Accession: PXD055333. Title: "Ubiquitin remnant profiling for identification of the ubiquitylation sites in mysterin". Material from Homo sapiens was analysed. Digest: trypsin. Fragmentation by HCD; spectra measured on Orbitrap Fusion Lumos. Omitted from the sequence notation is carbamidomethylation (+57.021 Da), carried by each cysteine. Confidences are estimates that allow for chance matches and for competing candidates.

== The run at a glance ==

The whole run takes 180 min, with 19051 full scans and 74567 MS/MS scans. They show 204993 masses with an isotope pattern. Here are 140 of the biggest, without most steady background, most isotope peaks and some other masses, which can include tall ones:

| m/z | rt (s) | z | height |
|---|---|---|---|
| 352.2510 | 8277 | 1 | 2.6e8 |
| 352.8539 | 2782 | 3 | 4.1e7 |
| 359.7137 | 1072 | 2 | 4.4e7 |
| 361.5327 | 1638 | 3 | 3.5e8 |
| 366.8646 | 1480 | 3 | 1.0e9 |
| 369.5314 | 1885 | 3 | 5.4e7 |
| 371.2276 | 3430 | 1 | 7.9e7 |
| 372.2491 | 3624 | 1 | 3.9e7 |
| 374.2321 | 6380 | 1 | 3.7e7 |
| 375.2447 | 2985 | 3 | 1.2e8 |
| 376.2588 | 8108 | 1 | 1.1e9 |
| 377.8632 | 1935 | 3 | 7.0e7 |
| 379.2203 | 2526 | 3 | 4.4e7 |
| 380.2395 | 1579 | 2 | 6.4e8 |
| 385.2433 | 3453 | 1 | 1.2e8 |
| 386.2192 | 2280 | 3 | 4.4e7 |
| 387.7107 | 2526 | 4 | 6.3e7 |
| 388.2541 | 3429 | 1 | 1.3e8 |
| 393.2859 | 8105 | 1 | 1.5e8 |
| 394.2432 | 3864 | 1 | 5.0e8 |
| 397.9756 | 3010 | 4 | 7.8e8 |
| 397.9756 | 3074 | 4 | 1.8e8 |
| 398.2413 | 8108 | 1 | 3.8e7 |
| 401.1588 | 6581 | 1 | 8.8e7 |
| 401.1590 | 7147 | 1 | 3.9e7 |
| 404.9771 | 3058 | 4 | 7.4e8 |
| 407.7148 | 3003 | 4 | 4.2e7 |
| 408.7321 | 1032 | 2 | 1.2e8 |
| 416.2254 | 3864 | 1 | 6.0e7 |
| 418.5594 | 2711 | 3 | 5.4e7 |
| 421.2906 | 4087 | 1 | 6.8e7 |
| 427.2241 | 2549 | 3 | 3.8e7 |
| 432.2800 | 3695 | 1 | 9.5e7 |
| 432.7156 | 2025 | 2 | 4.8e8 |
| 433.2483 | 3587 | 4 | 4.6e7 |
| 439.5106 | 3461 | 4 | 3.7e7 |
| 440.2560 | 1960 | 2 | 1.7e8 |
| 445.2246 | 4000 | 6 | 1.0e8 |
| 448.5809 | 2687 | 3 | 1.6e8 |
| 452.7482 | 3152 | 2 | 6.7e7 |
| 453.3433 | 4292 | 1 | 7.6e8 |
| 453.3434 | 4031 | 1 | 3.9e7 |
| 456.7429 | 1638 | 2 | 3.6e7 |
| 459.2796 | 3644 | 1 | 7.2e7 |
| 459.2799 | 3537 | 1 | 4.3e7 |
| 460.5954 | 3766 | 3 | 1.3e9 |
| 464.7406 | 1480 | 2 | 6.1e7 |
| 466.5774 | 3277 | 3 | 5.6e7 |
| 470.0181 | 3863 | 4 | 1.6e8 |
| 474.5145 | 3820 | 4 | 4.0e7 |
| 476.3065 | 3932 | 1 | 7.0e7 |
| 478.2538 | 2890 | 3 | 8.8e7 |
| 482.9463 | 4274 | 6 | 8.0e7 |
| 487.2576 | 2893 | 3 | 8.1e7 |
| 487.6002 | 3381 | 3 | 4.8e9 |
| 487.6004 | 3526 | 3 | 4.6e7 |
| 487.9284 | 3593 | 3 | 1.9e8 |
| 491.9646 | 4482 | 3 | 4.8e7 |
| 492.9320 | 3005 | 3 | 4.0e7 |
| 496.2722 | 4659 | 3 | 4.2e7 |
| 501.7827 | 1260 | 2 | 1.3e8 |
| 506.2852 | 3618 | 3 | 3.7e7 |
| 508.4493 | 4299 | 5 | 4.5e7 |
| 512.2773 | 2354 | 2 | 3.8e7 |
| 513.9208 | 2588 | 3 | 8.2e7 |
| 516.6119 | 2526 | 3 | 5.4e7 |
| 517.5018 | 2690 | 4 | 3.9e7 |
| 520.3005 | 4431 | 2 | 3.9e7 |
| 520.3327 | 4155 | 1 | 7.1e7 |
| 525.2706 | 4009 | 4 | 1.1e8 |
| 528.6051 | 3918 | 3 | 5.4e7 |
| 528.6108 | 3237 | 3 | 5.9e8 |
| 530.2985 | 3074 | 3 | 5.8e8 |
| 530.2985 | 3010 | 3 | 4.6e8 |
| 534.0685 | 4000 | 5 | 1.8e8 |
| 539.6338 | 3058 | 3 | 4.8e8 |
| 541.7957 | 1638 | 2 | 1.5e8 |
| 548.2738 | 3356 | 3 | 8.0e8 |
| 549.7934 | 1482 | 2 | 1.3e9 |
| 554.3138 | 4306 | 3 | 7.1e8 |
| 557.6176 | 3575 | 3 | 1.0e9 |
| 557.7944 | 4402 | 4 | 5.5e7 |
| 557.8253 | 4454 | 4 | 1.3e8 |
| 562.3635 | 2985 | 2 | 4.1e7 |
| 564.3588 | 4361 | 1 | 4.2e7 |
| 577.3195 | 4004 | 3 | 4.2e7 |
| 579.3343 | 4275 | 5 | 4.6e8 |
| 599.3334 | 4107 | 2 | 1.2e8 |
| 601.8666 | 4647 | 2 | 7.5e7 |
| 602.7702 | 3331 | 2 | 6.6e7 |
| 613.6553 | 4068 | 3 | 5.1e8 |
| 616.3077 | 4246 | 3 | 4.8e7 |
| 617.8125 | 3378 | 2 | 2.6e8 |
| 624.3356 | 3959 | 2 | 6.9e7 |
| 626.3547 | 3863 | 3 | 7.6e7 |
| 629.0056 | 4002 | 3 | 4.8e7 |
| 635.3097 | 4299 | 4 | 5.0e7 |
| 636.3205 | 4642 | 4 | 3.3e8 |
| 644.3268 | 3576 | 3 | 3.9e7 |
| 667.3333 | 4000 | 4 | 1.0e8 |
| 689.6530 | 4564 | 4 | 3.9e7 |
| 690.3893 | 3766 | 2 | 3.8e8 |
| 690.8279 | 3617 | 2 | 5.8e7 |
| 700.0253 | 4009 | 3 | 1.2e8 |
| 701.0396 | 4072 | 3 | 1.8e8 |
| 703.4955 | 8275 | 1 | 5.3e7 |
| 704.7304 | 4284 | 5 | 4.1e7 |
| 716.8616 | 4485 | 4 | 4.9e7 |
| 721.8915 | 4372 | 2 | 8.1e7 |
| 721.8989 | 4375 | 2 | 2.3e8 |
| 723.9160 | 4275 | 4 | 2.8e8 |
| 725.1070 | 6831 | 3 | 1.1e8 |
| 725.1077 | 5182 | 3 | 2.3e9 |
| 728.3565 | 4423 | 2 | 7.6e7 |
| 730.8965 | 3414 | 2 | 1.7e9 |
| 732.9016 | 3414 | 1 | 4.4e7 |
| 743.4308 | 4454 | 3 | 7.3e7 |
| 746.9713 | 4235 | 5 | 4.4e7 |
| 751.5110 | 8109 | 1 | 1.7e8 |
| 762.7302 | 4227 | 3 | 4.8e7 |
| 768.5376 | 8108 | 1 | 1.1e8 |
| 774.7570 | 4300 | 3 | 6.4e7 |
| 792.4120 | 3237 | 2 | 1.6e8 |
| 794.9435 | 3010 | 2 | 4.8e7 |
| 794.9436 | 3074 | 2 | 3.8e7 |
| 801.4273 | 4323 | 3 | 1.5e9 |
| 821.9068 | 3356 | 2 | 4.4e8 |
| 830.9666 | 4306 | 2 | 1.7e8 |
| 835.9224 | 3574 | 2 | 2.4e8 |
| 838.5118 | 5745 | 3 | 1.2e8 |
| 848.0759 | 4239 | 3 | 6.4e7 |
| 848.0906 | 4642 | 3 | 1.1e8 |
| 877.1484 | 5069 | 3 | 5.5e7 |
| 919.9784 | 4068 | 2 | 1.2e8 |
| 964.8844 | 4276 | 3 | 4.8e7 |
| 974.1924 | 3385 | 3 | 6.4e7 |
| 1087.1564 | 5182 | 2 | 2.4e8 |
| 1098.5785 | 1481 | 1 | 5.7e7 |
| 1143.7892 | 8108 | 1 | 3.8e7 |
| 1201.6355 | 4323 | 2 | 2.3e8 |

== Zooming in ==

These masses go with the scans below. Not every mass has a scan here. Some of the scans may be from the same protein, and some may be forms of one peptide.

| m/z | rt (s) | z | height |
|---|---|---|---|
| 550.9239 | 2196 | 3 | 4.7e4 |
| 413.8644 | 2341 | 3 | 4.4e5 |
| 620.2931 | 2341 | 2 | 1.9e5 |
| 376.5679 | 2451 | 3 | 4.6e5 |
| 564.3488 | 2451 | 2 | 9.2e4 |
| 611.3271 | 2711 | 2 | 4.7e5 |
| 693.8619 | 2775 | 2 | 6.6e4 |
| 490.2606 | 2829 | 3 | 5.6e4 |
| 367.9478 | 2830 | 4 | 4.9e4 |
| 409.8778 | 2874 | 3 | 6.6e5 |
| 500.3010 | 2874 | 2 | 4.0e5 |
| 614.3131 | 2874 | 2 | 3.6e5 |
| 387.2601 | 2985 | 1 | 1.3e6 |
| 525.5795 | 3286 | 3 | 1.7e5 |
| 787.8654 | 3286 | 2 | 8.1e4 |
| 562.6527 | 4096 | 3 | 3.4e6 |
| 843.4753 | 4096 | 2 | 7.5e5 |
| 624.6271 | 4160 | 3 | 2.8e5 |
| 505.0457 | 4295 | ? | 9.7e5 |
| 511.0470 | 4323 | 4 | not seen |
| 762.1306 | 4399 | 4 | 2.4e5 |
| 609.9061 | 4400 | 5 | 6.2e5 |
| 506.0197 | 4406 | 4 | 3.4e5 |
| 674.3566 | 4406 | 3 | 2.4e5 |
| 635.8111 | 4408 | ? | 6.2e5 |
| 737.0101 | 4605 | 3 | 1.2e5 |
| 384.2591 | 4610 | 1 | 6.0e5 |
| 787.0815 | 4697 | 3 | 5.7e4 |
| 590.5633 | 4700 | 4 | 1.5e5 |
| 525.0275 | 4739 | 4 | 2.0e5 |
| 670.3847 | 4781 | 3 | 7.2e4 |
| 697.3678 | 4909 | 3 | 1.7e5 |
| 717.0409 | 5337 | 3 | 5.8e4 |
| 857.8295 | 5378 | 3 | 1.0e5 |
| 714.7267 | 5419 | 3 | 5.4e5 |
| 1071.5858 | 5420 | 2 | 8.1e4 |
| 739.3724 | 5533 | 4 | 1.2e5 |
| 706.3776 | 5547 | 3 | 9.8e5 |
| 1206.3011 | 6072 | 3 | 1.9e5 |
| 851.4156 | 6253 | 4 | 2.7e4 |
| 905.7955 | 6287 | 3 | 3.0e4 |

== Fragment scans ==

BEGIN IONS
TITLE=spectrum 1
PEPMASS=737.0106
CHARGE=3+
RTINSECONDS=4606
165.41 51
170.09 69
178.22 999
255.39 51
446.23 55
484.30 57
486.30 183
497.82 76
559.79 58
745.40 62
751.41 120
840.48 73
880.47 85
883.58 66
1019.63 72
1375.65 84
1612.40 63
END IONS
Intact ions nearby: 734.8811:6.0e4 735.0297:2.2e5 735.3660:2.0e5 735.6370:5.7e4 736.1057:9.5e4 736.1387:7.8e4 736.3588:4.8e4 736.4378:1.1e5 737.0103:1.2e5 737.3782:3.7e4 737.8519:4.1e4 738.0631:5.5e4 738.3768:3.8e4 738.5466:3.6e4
Possible identities:
  NMAFQK[+114.0429]YSNMEQSLFTR, 0.60
Fragment ions: 751.41 y6 | 880.47 y7 | 1375.65 y11

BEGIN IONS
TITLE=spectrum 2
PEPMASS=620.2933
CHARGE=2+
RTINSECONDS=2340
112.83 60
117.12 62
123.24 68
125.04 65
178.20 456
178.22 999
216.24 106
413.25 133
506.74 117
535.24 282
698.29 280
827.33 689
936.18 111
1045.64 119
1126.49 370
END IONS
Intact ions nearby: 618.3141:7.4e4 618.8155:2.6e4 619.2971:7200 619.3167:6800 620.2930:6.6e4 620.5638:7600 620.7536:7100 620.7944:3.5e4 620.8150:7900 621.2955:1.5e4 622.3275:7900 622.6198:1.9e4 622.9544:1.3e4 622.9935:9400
Possible identities:
  IGK[+114.0429]ESCFER, 0.99
Fragment ions: 827.33 y6 | 1126.49 y8 | 535.24 y7^2+ | 698.29 y5 | 413.25 b3

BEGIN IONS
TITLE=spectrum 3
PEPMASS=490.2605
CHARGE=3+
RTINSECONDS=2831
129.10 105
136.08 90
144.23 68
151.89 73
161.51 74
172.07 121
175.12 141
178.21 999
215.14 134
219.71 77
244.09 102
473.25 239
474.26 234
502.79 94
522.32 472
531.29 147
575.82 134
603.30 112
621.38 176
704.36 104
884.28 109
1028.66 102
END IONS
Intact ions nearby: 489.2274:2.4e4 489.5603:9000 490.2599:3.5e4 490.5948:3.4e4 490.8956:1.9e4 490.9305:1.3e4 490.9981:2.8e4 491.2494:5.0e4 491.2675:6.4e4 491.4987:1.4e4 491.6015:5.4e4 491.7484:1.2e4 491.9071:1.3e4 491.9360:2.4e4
Possible identities:
  GNFTEGK[+114.0429]VPHIR, 0.90
Fragment ions: 522.32 y4 | 621.38 y5 | 175.12 y1 | 575.82 y9^2+ | 172.07 b2

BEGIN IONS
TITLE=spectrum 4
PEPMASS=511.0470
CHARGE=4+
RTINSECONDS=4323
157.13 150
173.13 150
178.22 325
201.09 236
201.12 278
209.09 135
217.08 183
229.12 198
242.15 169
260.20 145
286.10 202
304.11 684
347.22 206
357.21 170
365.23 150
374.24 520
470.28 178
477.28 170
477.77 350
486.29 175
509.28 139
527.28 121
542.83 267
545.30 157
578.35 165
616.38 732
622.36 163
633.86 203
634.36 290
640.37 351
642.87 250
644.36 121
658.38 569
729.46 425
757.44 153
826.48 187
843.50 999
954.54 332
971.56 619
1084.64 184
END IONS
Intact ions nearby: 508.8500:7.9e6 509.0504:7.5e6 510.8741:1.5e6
Possible identities:
  IKDLSTVEALQNLK[+114.0429]NLK, 0.99
Fragment ions: 843.50 y6 | 616.38 y4 | 971.56 y7 | 658.38 b6 | 374.24 y3 | 729.46 y5 | 640.37 b6-H2O | 477.77 y7-NH3^2+ | 954.54 y7-NH3 | 634.36 y10-NH3^2+ | 201.12 internal LS | 542.83 y8^2+ | 642.87 y10^2+ | 201.09 internal EA | 633.86 y10-H2O^2+ | 229.12 internal DL | 826.48 y6-NH3 | 1084.64 y8 | 486.29 y7^2+ | 357.21 b3 | 242.15 internal LQ | 578.35 y9^2+ | 757.44 b7 | 365.23 y5^2+ | 173.13 internal LS-CO | 260.20 y2

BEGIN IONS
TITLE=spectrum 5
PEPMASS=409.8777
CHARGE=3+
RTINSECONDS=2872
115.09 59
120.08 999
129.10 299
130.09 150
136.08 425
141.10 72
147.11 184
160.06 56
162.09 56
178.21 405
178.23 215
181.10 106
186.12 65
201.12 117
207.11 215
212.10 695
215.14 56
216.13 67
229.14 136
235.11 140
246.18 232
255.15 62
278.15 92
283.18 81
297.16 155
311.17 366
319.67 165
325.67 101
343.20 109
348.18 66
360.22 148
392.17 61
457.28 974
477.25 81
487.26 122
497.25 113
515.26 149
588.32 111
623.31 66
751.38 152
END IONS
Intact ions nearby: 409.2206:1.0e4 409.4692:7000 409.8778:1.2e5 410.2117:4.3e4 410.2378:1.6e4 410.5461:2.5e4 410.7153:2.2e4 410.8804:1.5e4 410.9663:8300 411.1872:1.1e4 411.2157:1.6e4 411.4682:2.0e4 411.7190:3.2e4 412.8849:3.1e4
Possible identities:
  FSK[+114.0429]YMPNVK, 0.99
Fragment ions: 120.08 Imm-F | 457.28 y4 | 212.10 internal PN | 136.08 Imm-Y | 311.17 internal PNV | 129.10 y1-H2O | 246.18 y2 | 207.11 a2 | 147.11 y1 | 751.38 y6 | 130.09 y1-NH3 | 360.22 y3 | 235.11 b2 | 229.14 y4^2+ | 588.32 y5 | 343.20 y3-NH3 | 477.25 b3

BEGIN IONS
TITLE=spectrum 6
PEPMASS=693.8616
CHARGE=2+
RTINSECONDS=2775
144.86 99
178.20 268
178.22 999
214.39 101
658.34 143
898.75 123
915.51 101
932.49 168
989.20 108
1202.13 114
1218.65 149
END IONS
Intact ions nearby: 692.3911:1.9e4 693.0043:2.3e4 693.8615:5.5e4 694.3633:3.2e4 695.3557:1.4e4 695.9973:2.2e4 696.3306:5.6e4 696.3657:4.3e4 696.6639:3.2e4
Possible identities:
  APNTAELK[+114.0429]ICR, 0.80
Fragment ions: 932.49 y6 | 1218.65 y9 | 658.34 y10^2+

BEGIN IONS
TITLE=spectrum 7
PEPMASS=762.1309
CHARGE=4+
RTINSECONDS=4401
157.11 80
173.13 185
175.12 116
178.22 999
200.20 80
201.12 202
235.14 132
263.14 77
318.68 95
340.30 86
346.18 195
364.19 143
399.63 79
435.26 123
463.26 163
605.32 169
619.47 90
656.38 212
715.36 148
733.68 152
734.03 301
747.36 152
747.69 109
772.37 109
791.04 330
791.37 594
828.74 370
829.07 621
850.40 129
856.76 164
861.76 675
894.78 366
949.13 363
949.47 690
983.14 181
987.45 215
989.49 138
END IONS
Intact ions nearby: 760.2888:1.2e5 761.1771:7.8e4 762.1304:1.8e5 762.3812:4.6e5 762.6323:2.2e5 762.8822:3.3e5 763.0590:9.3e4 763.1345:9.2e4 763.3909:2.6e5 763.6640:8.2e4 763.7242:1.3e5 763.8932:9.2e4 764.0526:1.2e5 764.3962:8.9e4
Possible identities:
  VTYVVIGDGRDEEIAAK[+114.0429]QHNMPFWR, 0.90
Fragment ions: 949.47 y23^3+ 13C | 861.76 y21^3+ | 829.07 y20^3+ 13C | 791.37 y19^3+ 13C | 828.74 y20^3+ | 894.78 y22^3+ | 949.13 y23^3+ | 791.04 y19^3+ | 987.45 y7 | 201.12 b2 | 346.18 b3-H2O | 173.13 a2 | 605.32 y4 | 463.26 b4 | 364.19 b3 | 235.14 internal YV-CO | 850.40 y6 | 435.26 a4 | 175.12 y1 | 157.11 y1-H2O | 263.14 internal YV

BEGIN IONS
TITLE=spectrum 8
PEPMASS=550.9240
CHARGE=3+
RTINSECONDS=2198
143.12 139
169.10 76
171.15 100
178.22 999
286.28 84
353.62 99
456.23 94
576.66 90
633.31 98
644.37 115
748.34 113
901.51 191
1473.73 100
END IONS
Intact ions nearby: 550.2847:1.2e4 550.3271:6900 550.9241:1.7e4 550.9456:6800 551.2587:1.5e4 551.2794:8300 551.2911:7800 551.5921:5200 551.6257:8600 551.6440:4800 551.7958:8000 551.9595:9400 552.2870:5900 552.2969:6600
Possible identities:
  K[+114.0429]ADATSSQDSELER, 0.60
Fragment ions: 748.34 y6 | 633.31 y5

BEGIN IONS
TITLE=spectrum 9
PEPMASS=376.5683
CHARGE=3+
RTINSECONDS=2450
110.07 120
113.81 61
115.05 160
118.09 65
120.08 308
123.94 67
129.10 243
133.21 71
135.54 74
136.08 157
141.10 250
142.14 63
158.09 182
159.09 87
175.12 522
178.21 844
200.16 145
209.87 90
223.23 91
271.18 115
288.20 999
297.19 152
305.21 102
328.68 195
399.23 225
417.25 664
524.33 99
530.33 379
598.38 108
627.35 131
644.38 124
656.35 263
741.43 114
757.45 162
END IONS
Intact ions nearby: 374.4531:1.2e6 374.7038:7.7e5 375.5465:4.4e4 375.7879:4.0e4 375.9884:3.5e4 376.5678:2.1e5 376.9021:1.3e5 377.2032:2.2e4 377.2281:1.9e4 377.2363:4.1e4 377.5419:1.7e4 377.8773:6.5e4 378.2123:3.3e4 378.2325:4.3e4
Possible identities:
  KK[+114.0429]INLELR, 0.85
  K[+114.0429]KINLELR, 0.10
The doubt is over which residue is modified.
Fragment ions, taking the likeliest candidate: 288.20 y2 | 417.25 y3 | 175.12 y1 | 530.33 y4 | 399.23 y3-H2O | 158.09 y1-NH3 | 757.45 y6 | 627.35 y5-NH3 | 644.38 y5 | 271.18 y2-NH3 | 598.38 b4

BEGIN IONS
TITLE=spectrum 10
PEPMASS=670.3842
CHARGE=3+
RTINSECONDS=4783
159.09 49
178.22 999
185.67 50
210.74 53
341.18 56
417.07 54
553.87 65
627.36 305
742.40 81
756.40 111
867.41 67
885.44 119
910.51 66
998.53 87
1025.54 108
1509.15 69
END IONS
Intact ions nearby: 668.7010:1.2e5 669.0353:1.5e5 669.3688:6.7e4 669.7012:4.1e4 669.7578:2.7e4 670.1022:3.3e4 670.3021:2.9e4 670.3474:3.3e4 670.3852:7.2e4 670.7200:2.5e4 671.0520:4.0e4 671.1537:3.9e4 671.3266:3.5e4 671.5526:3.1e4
Possible identities:
  K[+114.0429]AILTTIGVLEEPLGNAR, 0.60
Fragment ions: 627.36 y6 | 885.44 y8 | 756.40 y7 | 998.53 y9

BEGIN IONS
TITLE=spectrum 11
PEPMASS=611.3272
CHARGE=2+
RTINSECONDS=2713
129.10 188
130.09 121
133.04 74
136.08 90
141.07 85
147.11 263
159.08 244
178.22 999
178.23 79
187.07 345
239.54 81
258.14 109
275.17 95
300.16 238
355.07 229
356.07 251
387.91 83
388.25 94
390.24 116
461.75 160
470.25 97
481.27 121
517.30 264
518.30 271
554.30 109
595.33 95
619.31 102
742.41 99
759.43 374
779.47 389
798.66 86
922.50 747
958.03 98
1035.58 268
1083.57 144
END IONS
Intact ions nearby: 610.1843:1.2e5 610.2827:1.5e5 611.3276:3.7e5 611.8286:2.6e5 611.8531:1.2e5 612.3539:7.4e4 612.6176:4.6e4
Possible identities:
  GELYK[+114.0429]ELQK, 0.99
Fragment ions: 922.50 y6 | 759.43 y5 | 187.07 b2 | 518.30 y7^2+ | 1035.58 y7 | 517.30 y4 | 147.11 y1 | 159.08 a2 | 300.16 b3 | 129.10 y1-H2O | 461.75 y6^2+ | 130.09 y1-NH3 | 258.14 y2-NH3 | 742.41 y5-NH3 | 275.17 y2 | 388.25 y3 | 136.08 Imm-Y

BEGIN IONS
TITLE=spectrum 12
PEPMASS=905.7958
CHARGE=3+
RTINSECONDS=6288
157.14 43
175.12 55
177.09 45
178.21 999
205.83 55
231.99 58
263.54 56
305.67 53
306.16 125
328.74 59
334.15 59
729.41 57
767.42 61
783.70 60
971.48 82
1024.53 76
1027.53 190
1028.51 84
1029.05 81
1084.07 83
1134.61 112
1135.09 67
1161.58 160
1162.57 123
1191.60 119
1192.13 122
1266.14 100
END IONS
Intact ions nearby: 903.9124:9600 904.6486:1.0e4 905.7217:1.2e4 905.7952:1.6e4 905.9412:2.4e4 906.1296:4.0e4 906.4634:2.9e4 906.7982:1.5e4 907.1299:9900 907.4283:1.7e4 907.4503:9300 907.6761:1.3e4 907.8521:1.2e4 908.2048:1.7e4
Possible identities:
  WFNTILDDSHLLVHCYLSNLVR, 0.90
Fragment ions: 1027.53 y17^2+ | 1161.58 y9 | 306.16 a2 | 1191.60 y20^2+ | 1084.07 y18^2+ | 1024.53 y8 | 334.15 b2 | 175.12 y1

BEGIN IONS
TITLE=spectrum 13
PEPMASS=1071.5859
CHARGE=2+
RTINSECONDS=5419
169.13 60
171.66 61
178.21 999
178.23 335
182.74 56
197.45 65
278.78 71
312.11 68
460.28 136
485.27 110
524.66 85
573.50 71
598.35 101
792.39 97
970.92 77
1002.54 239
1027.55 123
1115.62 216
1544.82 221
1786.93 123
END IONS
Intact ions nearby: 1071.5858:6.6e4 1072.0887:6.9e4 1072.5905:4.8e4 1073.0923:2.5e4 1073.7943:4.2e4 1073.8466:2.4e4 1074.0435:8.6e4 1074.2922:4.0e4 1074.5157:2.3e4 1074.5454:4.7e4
Possible identities:
  K[+114.0429]LELSDNIISGGLEVLAEK, 0.90
Fragment ions: 1002.54 y10 | 1544.82 y15 | 1115.62 y11 | 460.28 y4 | 1786.93 y17 | 1027.55 b8 | 485.27 b3 | 598.35 b4

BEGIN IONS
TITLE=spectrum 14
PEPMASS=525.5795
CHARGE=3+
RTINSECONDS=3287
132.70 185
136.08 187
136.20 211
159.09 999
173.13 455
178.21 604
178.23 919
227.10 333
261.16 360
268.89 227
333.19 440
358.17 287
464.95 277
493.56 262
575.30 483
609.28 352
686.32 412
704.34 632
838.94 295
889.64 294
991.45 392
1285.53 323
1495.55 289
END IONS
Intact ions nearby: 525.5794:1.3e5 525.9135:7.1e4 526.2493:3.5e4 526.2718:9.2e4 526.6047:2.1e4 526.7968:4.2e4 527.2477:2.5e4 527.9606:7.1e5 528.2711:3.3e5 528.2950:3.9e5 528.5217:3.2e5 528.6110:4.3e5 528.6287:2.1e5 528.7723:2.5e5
Possible identities:
  DK[+114.0429]PETWENQWK, 0.99
Fragment ions: 159.09 Imm-W | 704.34 y5 | 575.30 y4 | 333.19 y2 | 686.32 y5-H2O | 991.45 y7 | 609.28 y9^2+ | 227.10 internal PE | 358.17 b2

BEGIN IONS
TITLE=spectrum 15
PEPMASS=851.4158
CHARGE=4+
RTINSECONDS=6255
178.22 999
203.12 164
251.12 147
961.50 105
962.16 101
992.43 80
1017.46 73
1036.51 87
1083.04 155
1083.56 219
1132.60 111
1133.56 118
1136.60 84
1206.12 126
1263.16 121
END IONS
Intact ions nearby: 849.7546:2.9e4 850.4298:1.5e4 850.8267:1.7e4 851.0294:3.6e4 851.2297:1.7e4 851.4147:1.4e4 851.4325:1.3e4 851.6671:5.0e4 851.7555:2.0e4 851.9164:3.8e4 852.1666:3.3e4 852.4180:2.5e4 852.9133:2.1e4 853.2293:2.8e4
Possible identities:
  FMQDPMEIFVDDETK[+114.0429]LTLHGLQQYYVK, 0.45
  FMQDPMEIFVDDETKLTLHGLQQYYVK[+114.0429], 0.15
The doubt is over which residue is modified.
Fragment ions, taking the likeliest candidate: 1083.04 y17^2+ | 251.12 a2 | 1206.12 y19^2+ | 1132.60 y18^2+ | 992.43 b8

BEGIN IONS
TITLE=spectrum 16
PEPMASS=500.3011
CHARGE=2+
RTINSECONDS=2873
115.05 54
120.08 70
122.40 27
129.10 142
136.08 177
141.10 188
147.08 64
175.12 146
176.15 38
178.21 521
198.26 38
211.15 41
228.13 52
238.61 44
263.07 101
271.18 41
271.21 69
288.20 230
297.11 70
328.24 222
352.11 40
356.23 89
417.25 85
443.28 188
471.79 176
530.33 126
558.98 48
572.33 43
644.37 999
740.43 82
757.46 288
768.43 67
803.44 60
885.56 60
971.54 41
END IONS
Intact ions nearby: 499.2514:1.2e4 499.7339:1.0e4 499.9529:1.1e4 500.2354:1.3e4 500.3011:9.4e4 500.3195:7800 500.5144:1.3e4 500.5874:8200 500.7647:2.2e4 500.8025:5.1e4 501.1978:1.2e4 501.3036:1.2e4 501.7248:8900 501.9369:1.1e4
Against scan 9, this peptide measures about 128.10 Da lighter. Recurring here: that scan's y1, y2, y3, y4, y5 and y6.
Possible identities:
  K[+114.0429]INLELR, 0.99
Fragment ions: 644.37 y5 | 757.46 y6 | 288.20 y2 | 328.24 a2 | 175.12 y1 | 530.33 y4 | 356.23 b2 | 417.25 y3 | 740.43 y6-NH3 | 228.13 internal IN | 271.18 y2-NH3

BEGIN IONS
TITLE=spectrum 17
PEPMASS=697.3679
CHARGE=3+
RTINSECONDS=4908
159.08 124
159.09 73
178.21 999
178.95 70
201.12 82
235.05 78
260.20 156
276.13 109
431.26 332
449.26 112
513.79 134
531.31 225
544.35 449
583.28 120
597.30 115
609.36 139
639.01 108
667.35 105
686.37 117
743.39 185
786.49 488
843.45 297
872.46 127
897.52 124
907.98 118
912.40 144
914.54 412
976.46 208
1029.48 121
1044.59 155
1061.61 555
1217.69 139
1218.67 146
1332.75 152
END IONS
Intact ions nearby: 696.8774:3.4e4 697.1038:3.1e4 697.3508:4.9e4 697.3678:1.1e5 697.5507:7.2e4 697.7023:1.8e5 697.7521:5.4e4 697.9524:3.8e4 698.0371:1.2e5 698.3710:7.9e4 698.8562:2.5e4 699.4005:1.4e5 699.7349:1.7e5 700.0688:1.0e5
Possible identities:
  FQAVLDELK[+114.0429]QKEDREK, 0.25
  FQAVLDELKQK[+114.0429]EDREK, 0.20
The doubt is over which residue is modified.
Fragment ions, taking the likeliest candidate: 872.46 y13^2+ | 907.98 b14^2+ | 276.13 b2

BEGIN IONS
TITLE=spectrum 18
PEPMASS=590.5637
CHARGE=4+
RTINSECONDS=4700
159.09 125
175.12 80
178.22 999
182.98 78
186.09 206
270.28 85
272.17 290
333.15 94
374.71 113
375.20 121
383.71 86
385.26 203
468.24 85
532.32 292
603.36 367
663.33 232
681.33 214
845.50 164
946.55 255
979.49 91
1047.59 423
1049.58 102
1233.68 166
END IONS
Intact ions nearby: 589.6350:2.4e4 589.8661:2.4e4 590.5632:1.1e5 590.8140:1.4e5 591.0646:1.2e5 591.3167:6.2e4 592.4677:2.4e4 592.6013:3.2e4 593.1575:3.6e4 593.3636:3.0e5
Possible identities:
  SQHINTLGQFWTTK[+114.0429]AFLPR, 0.99
Fragment ions: 1047.59 y8 | 603.36 y5 | 532.32 y4 | 272.17 y2 | 946.55 y7 | 663.33 b6-H2O | 681.33 b6 | 186.09 internal GQ | 385.26 y3 | 1233.68 y9 | 845.50 y6 | 159.09 Imm-W | 333.15 internal GQF | 979.49 b9 | 175.12 y1

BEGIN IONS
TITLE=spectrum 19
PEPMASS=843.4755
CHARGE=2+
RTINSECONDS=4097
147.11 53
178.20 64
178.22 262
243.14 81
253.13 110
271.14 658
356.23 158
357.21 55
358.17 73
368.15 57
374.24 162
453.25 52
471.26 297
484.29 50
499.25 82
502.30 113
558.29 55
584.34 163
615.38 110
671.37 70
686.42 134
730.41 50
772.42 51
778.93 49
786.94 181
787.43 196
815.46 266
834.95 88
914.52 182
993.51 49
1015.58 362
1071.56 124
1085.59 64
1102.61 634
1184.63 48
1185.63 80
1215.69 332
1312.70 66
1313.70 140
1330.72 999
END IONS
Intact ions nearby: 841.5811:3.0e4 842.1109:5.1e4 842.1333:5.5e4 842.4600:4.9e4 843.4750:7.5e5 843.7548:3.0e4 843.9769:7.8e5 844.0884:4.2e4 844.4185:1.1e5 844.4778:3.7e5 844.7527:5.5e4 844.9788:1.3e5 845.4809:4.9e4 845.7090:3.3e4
Possible identities:
  IK[+114.0429]DLSTVEALQNLK, 0.99
Fragment ions: 1330.72 y12 | 1102.61 y10 | 1015.58 y9 | 1215.69 y11 | 471.26 b3 | 815.46 y7 | 787.43 y13^2+ 13C | 914.52 y8 | 786.94 y13^2+ | 584.34 b4 | 374.24 y3 | 356.23 b2 | 1313.70 y12-NH3 | 686.42 y6 | 1071.56 b9 | 502.30 y4 | 615.38 y5 | 834.95 precursor-NH3^2+ | 358.17 internal K[+114.0429]D | 671.37 b5 | 1312.70 b11 | 1085.59 y10-NH3 | 558.29 internal K[+114.0429]DLS | 357.21 y3-NH3 | 147.11 y1 | 453.25 b3-H2O | 772.42 b6 | 484.29 y4-H2O

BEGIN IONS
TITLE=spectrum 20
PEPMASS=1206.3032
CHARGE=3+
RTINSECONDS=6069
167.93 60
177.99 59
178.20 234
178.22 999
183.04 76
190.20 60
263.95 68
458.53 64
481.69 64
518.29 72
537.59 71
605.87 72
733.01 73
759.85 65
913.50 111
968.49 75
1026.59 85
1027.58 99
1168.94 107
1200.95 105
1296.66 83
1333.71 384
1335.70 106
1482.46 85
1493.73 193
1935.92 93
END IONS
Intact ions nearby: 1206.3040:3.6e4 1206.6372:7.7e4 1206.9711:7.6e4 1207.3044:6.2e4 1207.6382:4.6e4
Possible identities:
  KLELSDNIISGGLEVLAEK[+114.0429]CPNLTYLNLSGNK, 0.60
Fragment ions: 1333.71 y12 | 1493.73 y13 | 913.50 b8 | 1027.58 b9 13C | 1935.92 y16 | 1026.59 b9 | 968.49 y16^2+ | 518.29 y5

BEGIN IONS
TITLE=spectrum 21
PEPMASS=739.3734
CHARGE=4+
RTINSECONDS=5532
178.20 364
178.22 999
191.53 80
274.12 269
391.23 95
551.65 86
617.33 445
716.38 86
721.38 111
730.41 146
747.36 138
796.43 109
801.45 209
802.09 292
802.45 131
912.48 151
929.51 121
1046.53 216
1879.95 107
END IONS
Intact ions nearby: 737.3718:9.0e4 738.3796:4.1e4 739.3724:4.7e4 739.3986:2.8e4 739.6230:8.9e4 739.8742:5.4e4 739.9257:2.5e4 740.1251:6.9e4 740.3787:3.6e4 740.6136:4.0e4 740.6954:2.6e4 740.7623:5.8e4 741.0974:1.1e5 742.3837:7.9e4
Possible identities:
  LCYDPDFEK[+114.0429]LKPEYLQALPEMLK, 0.50
  LCYDPDFEKLK[+114.0429]PEYLQALPEMLK, 0.40
The doubt is over which residue is modified.
Fragment ions, taking the likeliest candidate: 617.33 y5 | 274.12 b2 | 801.45 y7 | 912.48 y8-NH3 | 730.41 y6 | 929.51 y8 | 391.23 y3 | 716.38 y12^2+

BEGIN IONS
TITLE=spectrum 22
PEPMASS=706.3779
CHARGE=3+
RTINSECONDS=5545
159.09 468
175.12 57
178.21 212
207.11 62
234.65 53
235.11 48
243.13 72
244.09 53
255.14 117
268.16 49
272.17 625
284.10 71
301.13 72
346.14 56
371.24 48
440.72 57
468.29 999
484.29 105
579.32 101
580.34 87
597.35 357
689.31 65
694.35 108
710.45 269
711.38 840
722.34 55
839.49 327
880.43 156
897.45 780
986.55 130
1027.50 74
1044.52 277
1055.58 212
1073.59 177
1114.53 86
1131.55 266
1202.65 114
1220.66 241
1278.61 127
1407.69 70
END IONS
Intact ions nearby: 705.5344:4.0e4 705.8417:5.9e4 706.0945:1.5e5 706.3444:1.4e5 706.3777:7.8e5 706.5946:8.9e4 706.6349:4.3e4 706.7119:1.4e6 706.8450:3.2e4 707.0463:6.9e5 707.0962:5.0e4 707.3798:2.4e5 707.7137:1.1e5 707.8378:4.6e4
Possible identities:
  KNQLLLEFSFWNEPVPR, 0.99
Fragment ions: 468.29 y4 | 711.38 y6 | 897.45 y7 | 272.17 y2 | 159.09 Imm-W | 839.49 b7 | 1044.52 y8 | 710.45 b6 | 1131.55 y9 | 1220.66 b10 | 1055.58 b9-H2O | 1073.59 b9 | 880.43 y7-NH3 | 986.55 b8 | 1278.61 y10 | 255.14 y2-NH3 | 1202.65 b10-H2O | 694.35 y6-NH3 | 484.29 b4 | 579.32 y5-H2O | 580.34 b5-NH3 | 1114.53 y9-NH3 | 1027.50 y8-NH3 | 301.13 internal WN | 243.13 internal LE | 207.11 internal FS-CO | 175.12 y1 | 440.72 y7-NH3^2+ | 234.65 y4^2+ | 244.09 internal NE | 235.11 internal FS | 371.24 y3

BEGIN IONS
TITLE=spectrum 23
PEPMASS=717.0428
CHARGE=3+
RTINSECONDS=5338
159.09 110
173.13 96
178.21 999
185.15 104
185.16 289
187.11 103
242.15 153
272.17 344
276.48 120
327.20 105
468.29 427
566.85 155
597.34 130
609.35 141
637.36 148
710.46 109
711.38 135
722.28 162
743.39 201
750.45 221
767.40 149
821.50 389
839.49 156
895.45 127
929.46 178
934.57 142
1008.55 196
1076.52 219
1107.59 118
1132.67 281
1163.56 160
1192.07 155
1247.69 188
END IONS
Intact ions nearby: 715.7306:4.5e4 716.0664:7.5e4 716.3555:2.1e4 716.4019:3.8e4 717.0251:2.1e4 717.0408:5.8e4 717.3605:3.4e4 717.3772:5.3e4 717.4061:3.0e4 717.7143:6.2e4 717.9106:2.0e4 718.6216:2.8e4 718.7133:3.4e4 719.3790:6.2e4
Compared with scan 22, the neutral mass is about 31.99 Da heavier. Recurring here: scan 22's b6, b7, y2, y4 and y6. Moved by the same mass: that scan's y7 to 929.46, y8 to 1076.52, y9 to 1163.56.
Possible identities:
  KNQLLLEFSFW[+31.9898]NEPVPR, 0.90
Fragment ions: 468.29 y4 | 821.50 b7-H2O | 272.17 y2 | 1076.52 y8 | 929.46 y7 | 1163.56 y9 | 839.49 b7 | 711.38 y6 | 597.34 y5 | 159.09 Imm-W | 710.46 b6

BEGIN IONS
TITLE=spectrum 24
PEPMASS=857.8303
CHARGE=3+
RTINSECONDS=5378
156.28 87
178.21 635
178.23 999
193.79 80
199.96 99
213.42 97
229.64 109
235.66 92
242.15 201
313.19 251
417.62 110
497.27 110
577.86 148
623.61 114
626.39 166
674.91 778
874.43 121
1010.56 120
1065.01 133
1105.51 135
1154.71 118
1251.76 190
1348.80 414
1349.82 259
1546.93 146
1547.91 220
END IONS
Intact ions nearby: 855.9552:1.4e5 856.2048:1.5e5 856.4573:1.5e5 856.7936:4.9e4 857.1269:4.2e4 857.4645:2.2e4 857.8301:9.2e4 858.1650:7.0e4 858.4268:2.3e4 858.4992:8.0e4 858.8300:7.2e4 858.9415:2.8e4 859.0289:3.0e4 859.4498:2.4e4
Possible identities:
  LQALQEAGLTPTPPPSLKELLIK[+114.0429], 0.50
  LQALQEAGLTPTPPPSLK[+114.0429]ELLIK, 0.40
The doubt is over which residue is modified.
Fragment ions, taking the likeliest candidate: 674.91 y11^2+ | 1348.80 y11 | 313.19 b3 | 242.15 b2 | 1251.76 y10 | 626.39 y10^2+ | 577.86 y9^2+ | 1546.93 y13 | 1154.71 y9

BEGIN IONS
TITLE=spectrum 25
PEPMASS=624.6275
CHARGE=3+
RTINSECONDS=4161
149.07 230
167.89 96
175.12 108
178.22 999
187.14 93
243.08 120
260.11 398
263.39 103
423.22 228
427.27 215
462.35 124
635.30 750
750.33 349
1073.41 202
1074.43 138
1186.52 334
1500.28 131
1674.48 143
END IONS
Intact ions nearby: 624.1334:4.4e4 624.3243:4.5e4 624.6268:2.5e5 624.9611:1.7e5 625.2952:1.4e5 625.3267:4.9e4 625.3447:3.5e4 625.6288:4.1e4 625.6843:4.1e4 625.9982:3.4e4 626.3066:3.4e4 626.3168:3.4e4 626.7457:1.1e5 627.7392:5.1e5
Possible identities:
  MQLAK[+114.0429]LCYDPDFEK, 0.90
Fragment ions: 635.30 y5 | 260.11 b2 | 750.33 y6 | 1186.52 y9 | 423.22 y3 | 427.27 internal LAK[+114.0429] | 1073.41 y8 | 243.08 b2-NH3

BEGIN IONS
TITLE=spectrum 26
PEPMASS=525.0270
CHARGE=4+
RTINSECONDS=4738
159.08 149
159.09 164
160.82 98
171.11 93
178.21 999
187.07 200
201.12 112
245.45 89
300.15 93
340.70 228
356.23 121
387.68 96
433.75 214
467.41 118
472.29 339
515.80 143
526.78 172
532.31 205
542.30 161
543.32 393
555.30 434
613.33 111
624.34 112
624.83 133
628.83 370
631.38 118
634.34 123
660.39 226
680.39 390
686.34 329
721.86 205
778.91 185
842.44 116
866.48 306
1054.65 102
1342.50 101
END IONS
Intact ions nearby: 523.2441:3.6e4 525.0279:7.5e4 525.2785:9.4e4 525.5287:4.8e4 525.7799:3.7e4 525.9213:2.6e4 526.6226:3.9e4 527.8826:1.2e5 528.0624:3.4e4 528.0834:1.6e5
Possible identities:
  GELK[+114.0429]IADFGWSVHAPSLR, 0.99
Fragment ions: 555.30 y10^2+ | 543.32 y5 | 680.39 y6 | 628.83 y11^2+ | 472.29 y4 | 686.34 y12^2+ | 866.48 y8 | 340.70 y6^2+ | 433.75 y8^2+ | 721.86 y13^2+ | 187.07 b2 | 526.78 y9^2+ | 159.09 Imm-W | 542.30 b4 | 159.08 a2 | 356.23 internal LK[+114.0429] | 201.12 internal SL | 300.15 b3

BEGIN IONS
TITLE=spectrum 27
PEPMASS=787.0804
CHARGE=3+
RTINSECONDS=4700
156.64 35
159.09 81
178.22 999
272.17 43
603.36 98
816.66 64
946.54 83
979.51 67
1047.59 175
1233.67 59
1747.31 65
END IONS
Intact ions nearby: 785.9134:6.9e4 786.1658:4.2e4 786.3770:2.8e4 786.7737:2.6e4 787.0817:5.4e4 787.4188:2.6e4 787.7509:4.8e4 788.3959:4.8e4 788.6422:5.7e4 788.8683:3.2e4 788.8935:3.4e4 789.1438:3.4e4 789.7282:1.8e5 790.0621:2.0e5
Same neutral mass as scan 18, at another charge and at about the same time. The peaks in common include scan 18's b9, y2, y5, y7, y8 and y9.
Possible identities:
  SQHINTLGQFWTTK[+114.0429]AFLPR, 0.90
Fragment ions: 1047.59 y8 | 603.36 y5 | 946.54 y7 | 159.09 Imm-W | 979.51 b9 | 1233.67 y9 | 272.17 y2

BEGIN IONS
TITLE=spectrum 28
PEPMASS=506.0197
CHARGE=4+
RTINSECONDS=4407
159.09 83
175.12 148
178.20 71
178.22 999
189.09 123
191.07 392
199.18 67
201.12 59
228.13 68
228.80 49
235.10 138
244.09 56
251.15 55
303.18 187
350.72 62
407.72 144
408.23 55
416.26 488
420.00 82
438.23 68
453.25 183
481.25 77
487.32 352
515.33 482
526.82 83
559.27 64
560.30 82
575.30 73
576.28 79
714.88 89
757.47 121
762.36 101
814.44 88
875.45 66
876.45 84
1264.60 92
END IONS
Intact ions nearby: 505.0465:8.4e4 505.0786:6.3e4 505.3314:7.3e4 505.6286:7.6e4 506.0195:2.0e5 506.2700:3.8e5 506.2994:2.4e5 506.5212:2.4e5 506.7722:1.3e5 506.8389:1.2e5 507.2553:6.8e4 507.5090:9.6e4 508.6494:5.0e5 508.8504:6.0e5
Possible identities:
  QDVLHWLNEEK[+114.0429]VIQR, 0.99
Fragment ions: 416.26 y3 | 515.33 y4 | 303.18 y2 | 175.12 y1 | 757.47 y5 | 762.36 b6-NH3 | 1264.60 b10 | 714.88 y10^2+ | 159.09 Imm-W | 560.30 y12^3+ | 576.28 b5-NH3 | 575.30 b5-H2O | 228.13 internal LN | 438.23 b4-H2O | 875.45 b7-NH3 | 559.27 b9-H2O^2+ | 244.09 b2 | 251.15 internal LH

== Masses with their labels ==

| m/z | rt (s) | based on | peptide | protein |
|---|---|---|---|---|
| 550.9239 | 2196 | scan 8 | K[+114.0429]ADATSSQDSELER (uncertain) | EYA3, if the peptide is right |
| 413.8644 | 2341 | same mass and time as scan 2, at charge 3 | IGK[+114.0429]ESCFER | EYA3 (or a close relative) |
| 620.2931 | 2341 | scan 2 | IGK[+114.0429]ESCFER | EYA3 (or a close relative) |
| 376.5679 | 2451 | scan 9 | KK[+114.0429]INLELR (site uncertain) | ANP32E |
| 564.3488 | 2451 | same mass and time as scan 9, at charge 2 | KK[+114.0429]INLELR (site uncertain) | ANP32E |
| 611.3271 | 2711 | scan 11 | GELYK[+114.0429]ELQK | AURKB (or a close relative) |
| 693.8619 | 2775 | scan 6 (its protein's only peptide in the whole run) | APNTAELK[+114.0429]ICR (uncertain) | RELA, if the peptide is right (rests on one peptide) |
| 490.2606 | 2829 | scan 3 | GNFTEGK[+114.0429]VPHIR | STK33 |
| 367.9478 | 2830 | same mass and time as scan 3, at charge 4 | GNFTEGK[+114.0429]VPHIR | STK33 |
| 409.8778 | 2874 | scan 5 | FSK[+114.0429]YMPNVK | DDX39B |
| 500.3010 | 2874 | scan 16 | K[+114.0429]INLELR | ANP32E |
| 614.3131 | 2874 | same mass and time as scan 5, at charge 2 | FSK[+114.0429]YMPNVK | DDX39B |
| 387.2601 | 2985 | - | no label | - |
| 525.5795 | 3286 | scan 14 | DK[+114.0429]PETWENQWK | MSMO1 |
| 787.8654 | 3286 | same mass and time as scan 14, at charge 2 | DK[+114.0429]PETWENQWK | MSMO1 |
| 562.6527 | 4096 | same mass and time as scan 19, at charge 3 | IK[+114.0429]DLSTVEALQNLK | ANP32E |
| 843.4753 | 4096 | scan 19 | IK[+114.0429]DLSTVEALQNLK | ANP32E |
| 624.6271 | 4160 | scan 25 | MQLAK[+114.0429]LCYDPDFEK | GSTM2 |
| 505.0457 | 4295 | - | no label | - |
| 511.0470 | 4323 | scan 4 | IKDLSTVEALQNLK[+114.0429]NLK | ANP32E |
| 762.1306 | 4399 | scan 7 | VTYVVIGDGRDEEIAAK[+114.0429]QHNMPFWR | EYA3 |
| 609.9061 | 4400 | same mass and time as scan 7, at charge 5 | VTYVVIGDGRDEEIAAK[+114.0429]QHNMPFWR | EYA3 |
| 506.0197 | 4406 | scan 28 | QDVLHWLNEEK[+114.0429]VIQR | PPP6R2 |
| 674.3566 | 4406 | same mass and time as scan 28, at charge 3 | QDVLHWLNEEK[+114.0429]VIQR | PPP6R2 |
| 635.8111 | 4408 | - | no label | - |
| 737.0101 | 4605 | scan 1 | NMAFQK[+114.0429]YSNMEQSLFTR (uncertain) | AQR, if the peptide is right |
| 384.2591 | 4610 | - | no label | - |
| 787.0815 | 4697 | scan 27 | SQHINTLGQFWTTK[+114.0429]AFLPR | DHRS3 |
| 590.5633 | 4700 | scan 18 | SQHINTLGQFWTTK[+114.0429]AFLPR | DHRS3 |
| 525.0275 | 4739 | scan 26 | GELK[+114.0429]IADFGWSVHAPSLR | AURKB |
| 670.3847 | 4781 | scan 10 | K[+114.0429]AILTTIGVLEEPLGNAR (uncertain) | PPP6R2, if the peptide is right |
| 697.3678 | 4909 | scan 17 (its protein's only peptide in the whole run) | FQAVLDELK[+114.0429]QKEDREK (only a guess) | TAF7, if the peptide is right (rests on one peptide) |
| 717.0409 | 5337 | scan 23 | KNQLLLEFSFW[+31.9898]NEPVPR | NIPSNAP2 |
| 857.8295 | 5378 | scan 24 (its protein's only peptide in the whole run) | LQALQEAGLTPTPPPSLKELLIK[+114.0429] (site uncertain) | SNX21 (rests on one peptide) |
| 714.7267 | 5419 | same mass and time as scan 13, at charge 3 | K[+114.0429]LELSDNIISGGLEVLAEK | ANP32E |
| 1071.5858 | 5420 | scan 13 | K[+114.0429]LELSDNIISGGLEVLAEK | ANP32E |
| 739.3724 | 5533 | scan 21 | LCYDPDFEK[+114.0429]LKPEYLQALPEMLK (site uncertain) | GSTM2 |
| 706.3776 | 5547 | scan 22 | KNQLLLEFSFWNEPVPR | NIPSNAP2 |
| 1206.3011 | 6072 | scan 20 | KLELSDNIISGGLEVLAEK[+114.0429]CPNLTYLNLSGNK (uncertain) | ANP32E, if the peptide is right |
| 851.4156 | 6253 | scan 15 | FMQDPMEIFVDDETK[+114.0429]LTLHGLQQYYVK (only a guess) | DDX39B, if the peptide is right |
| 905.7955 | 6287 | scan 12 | WFNTILDDSHLLVHCYLSNLVR | AQR |

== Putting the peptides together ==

- Scans 2 and 7: 2 peptides of Protein phosphatase EYA3 (EYA3, Q99504). These scans cover residues 513-521 and 530-554 of its 573 residues. 1 of the peptides could also come from a close relative. Scan 8 may belong here too.
- Scans 4, 9, 13, 16 and 19: 5 peptides of Acidic leucine-rich nuclear phosphoprotein 32 family member E (ANP32E, Q9BTT0). These scans cover residues 5-12, 68-86 and 100-116 of its 268 residues. Scan 20 may belong here too.
- Scans 11 and 26: 2 peptides of Aurora kinase B (AURKB, Q96GD4). These scans cover residues 160-168 and 212-229 of its 344 residues. 1 of the peptides could also come from a close relative.
- Scans 21 and 25: 2 peptides of Glutathione S-transferase Mu 2 (GSTM2, P28161). These scans cover residues 109-136 of its 218 residues.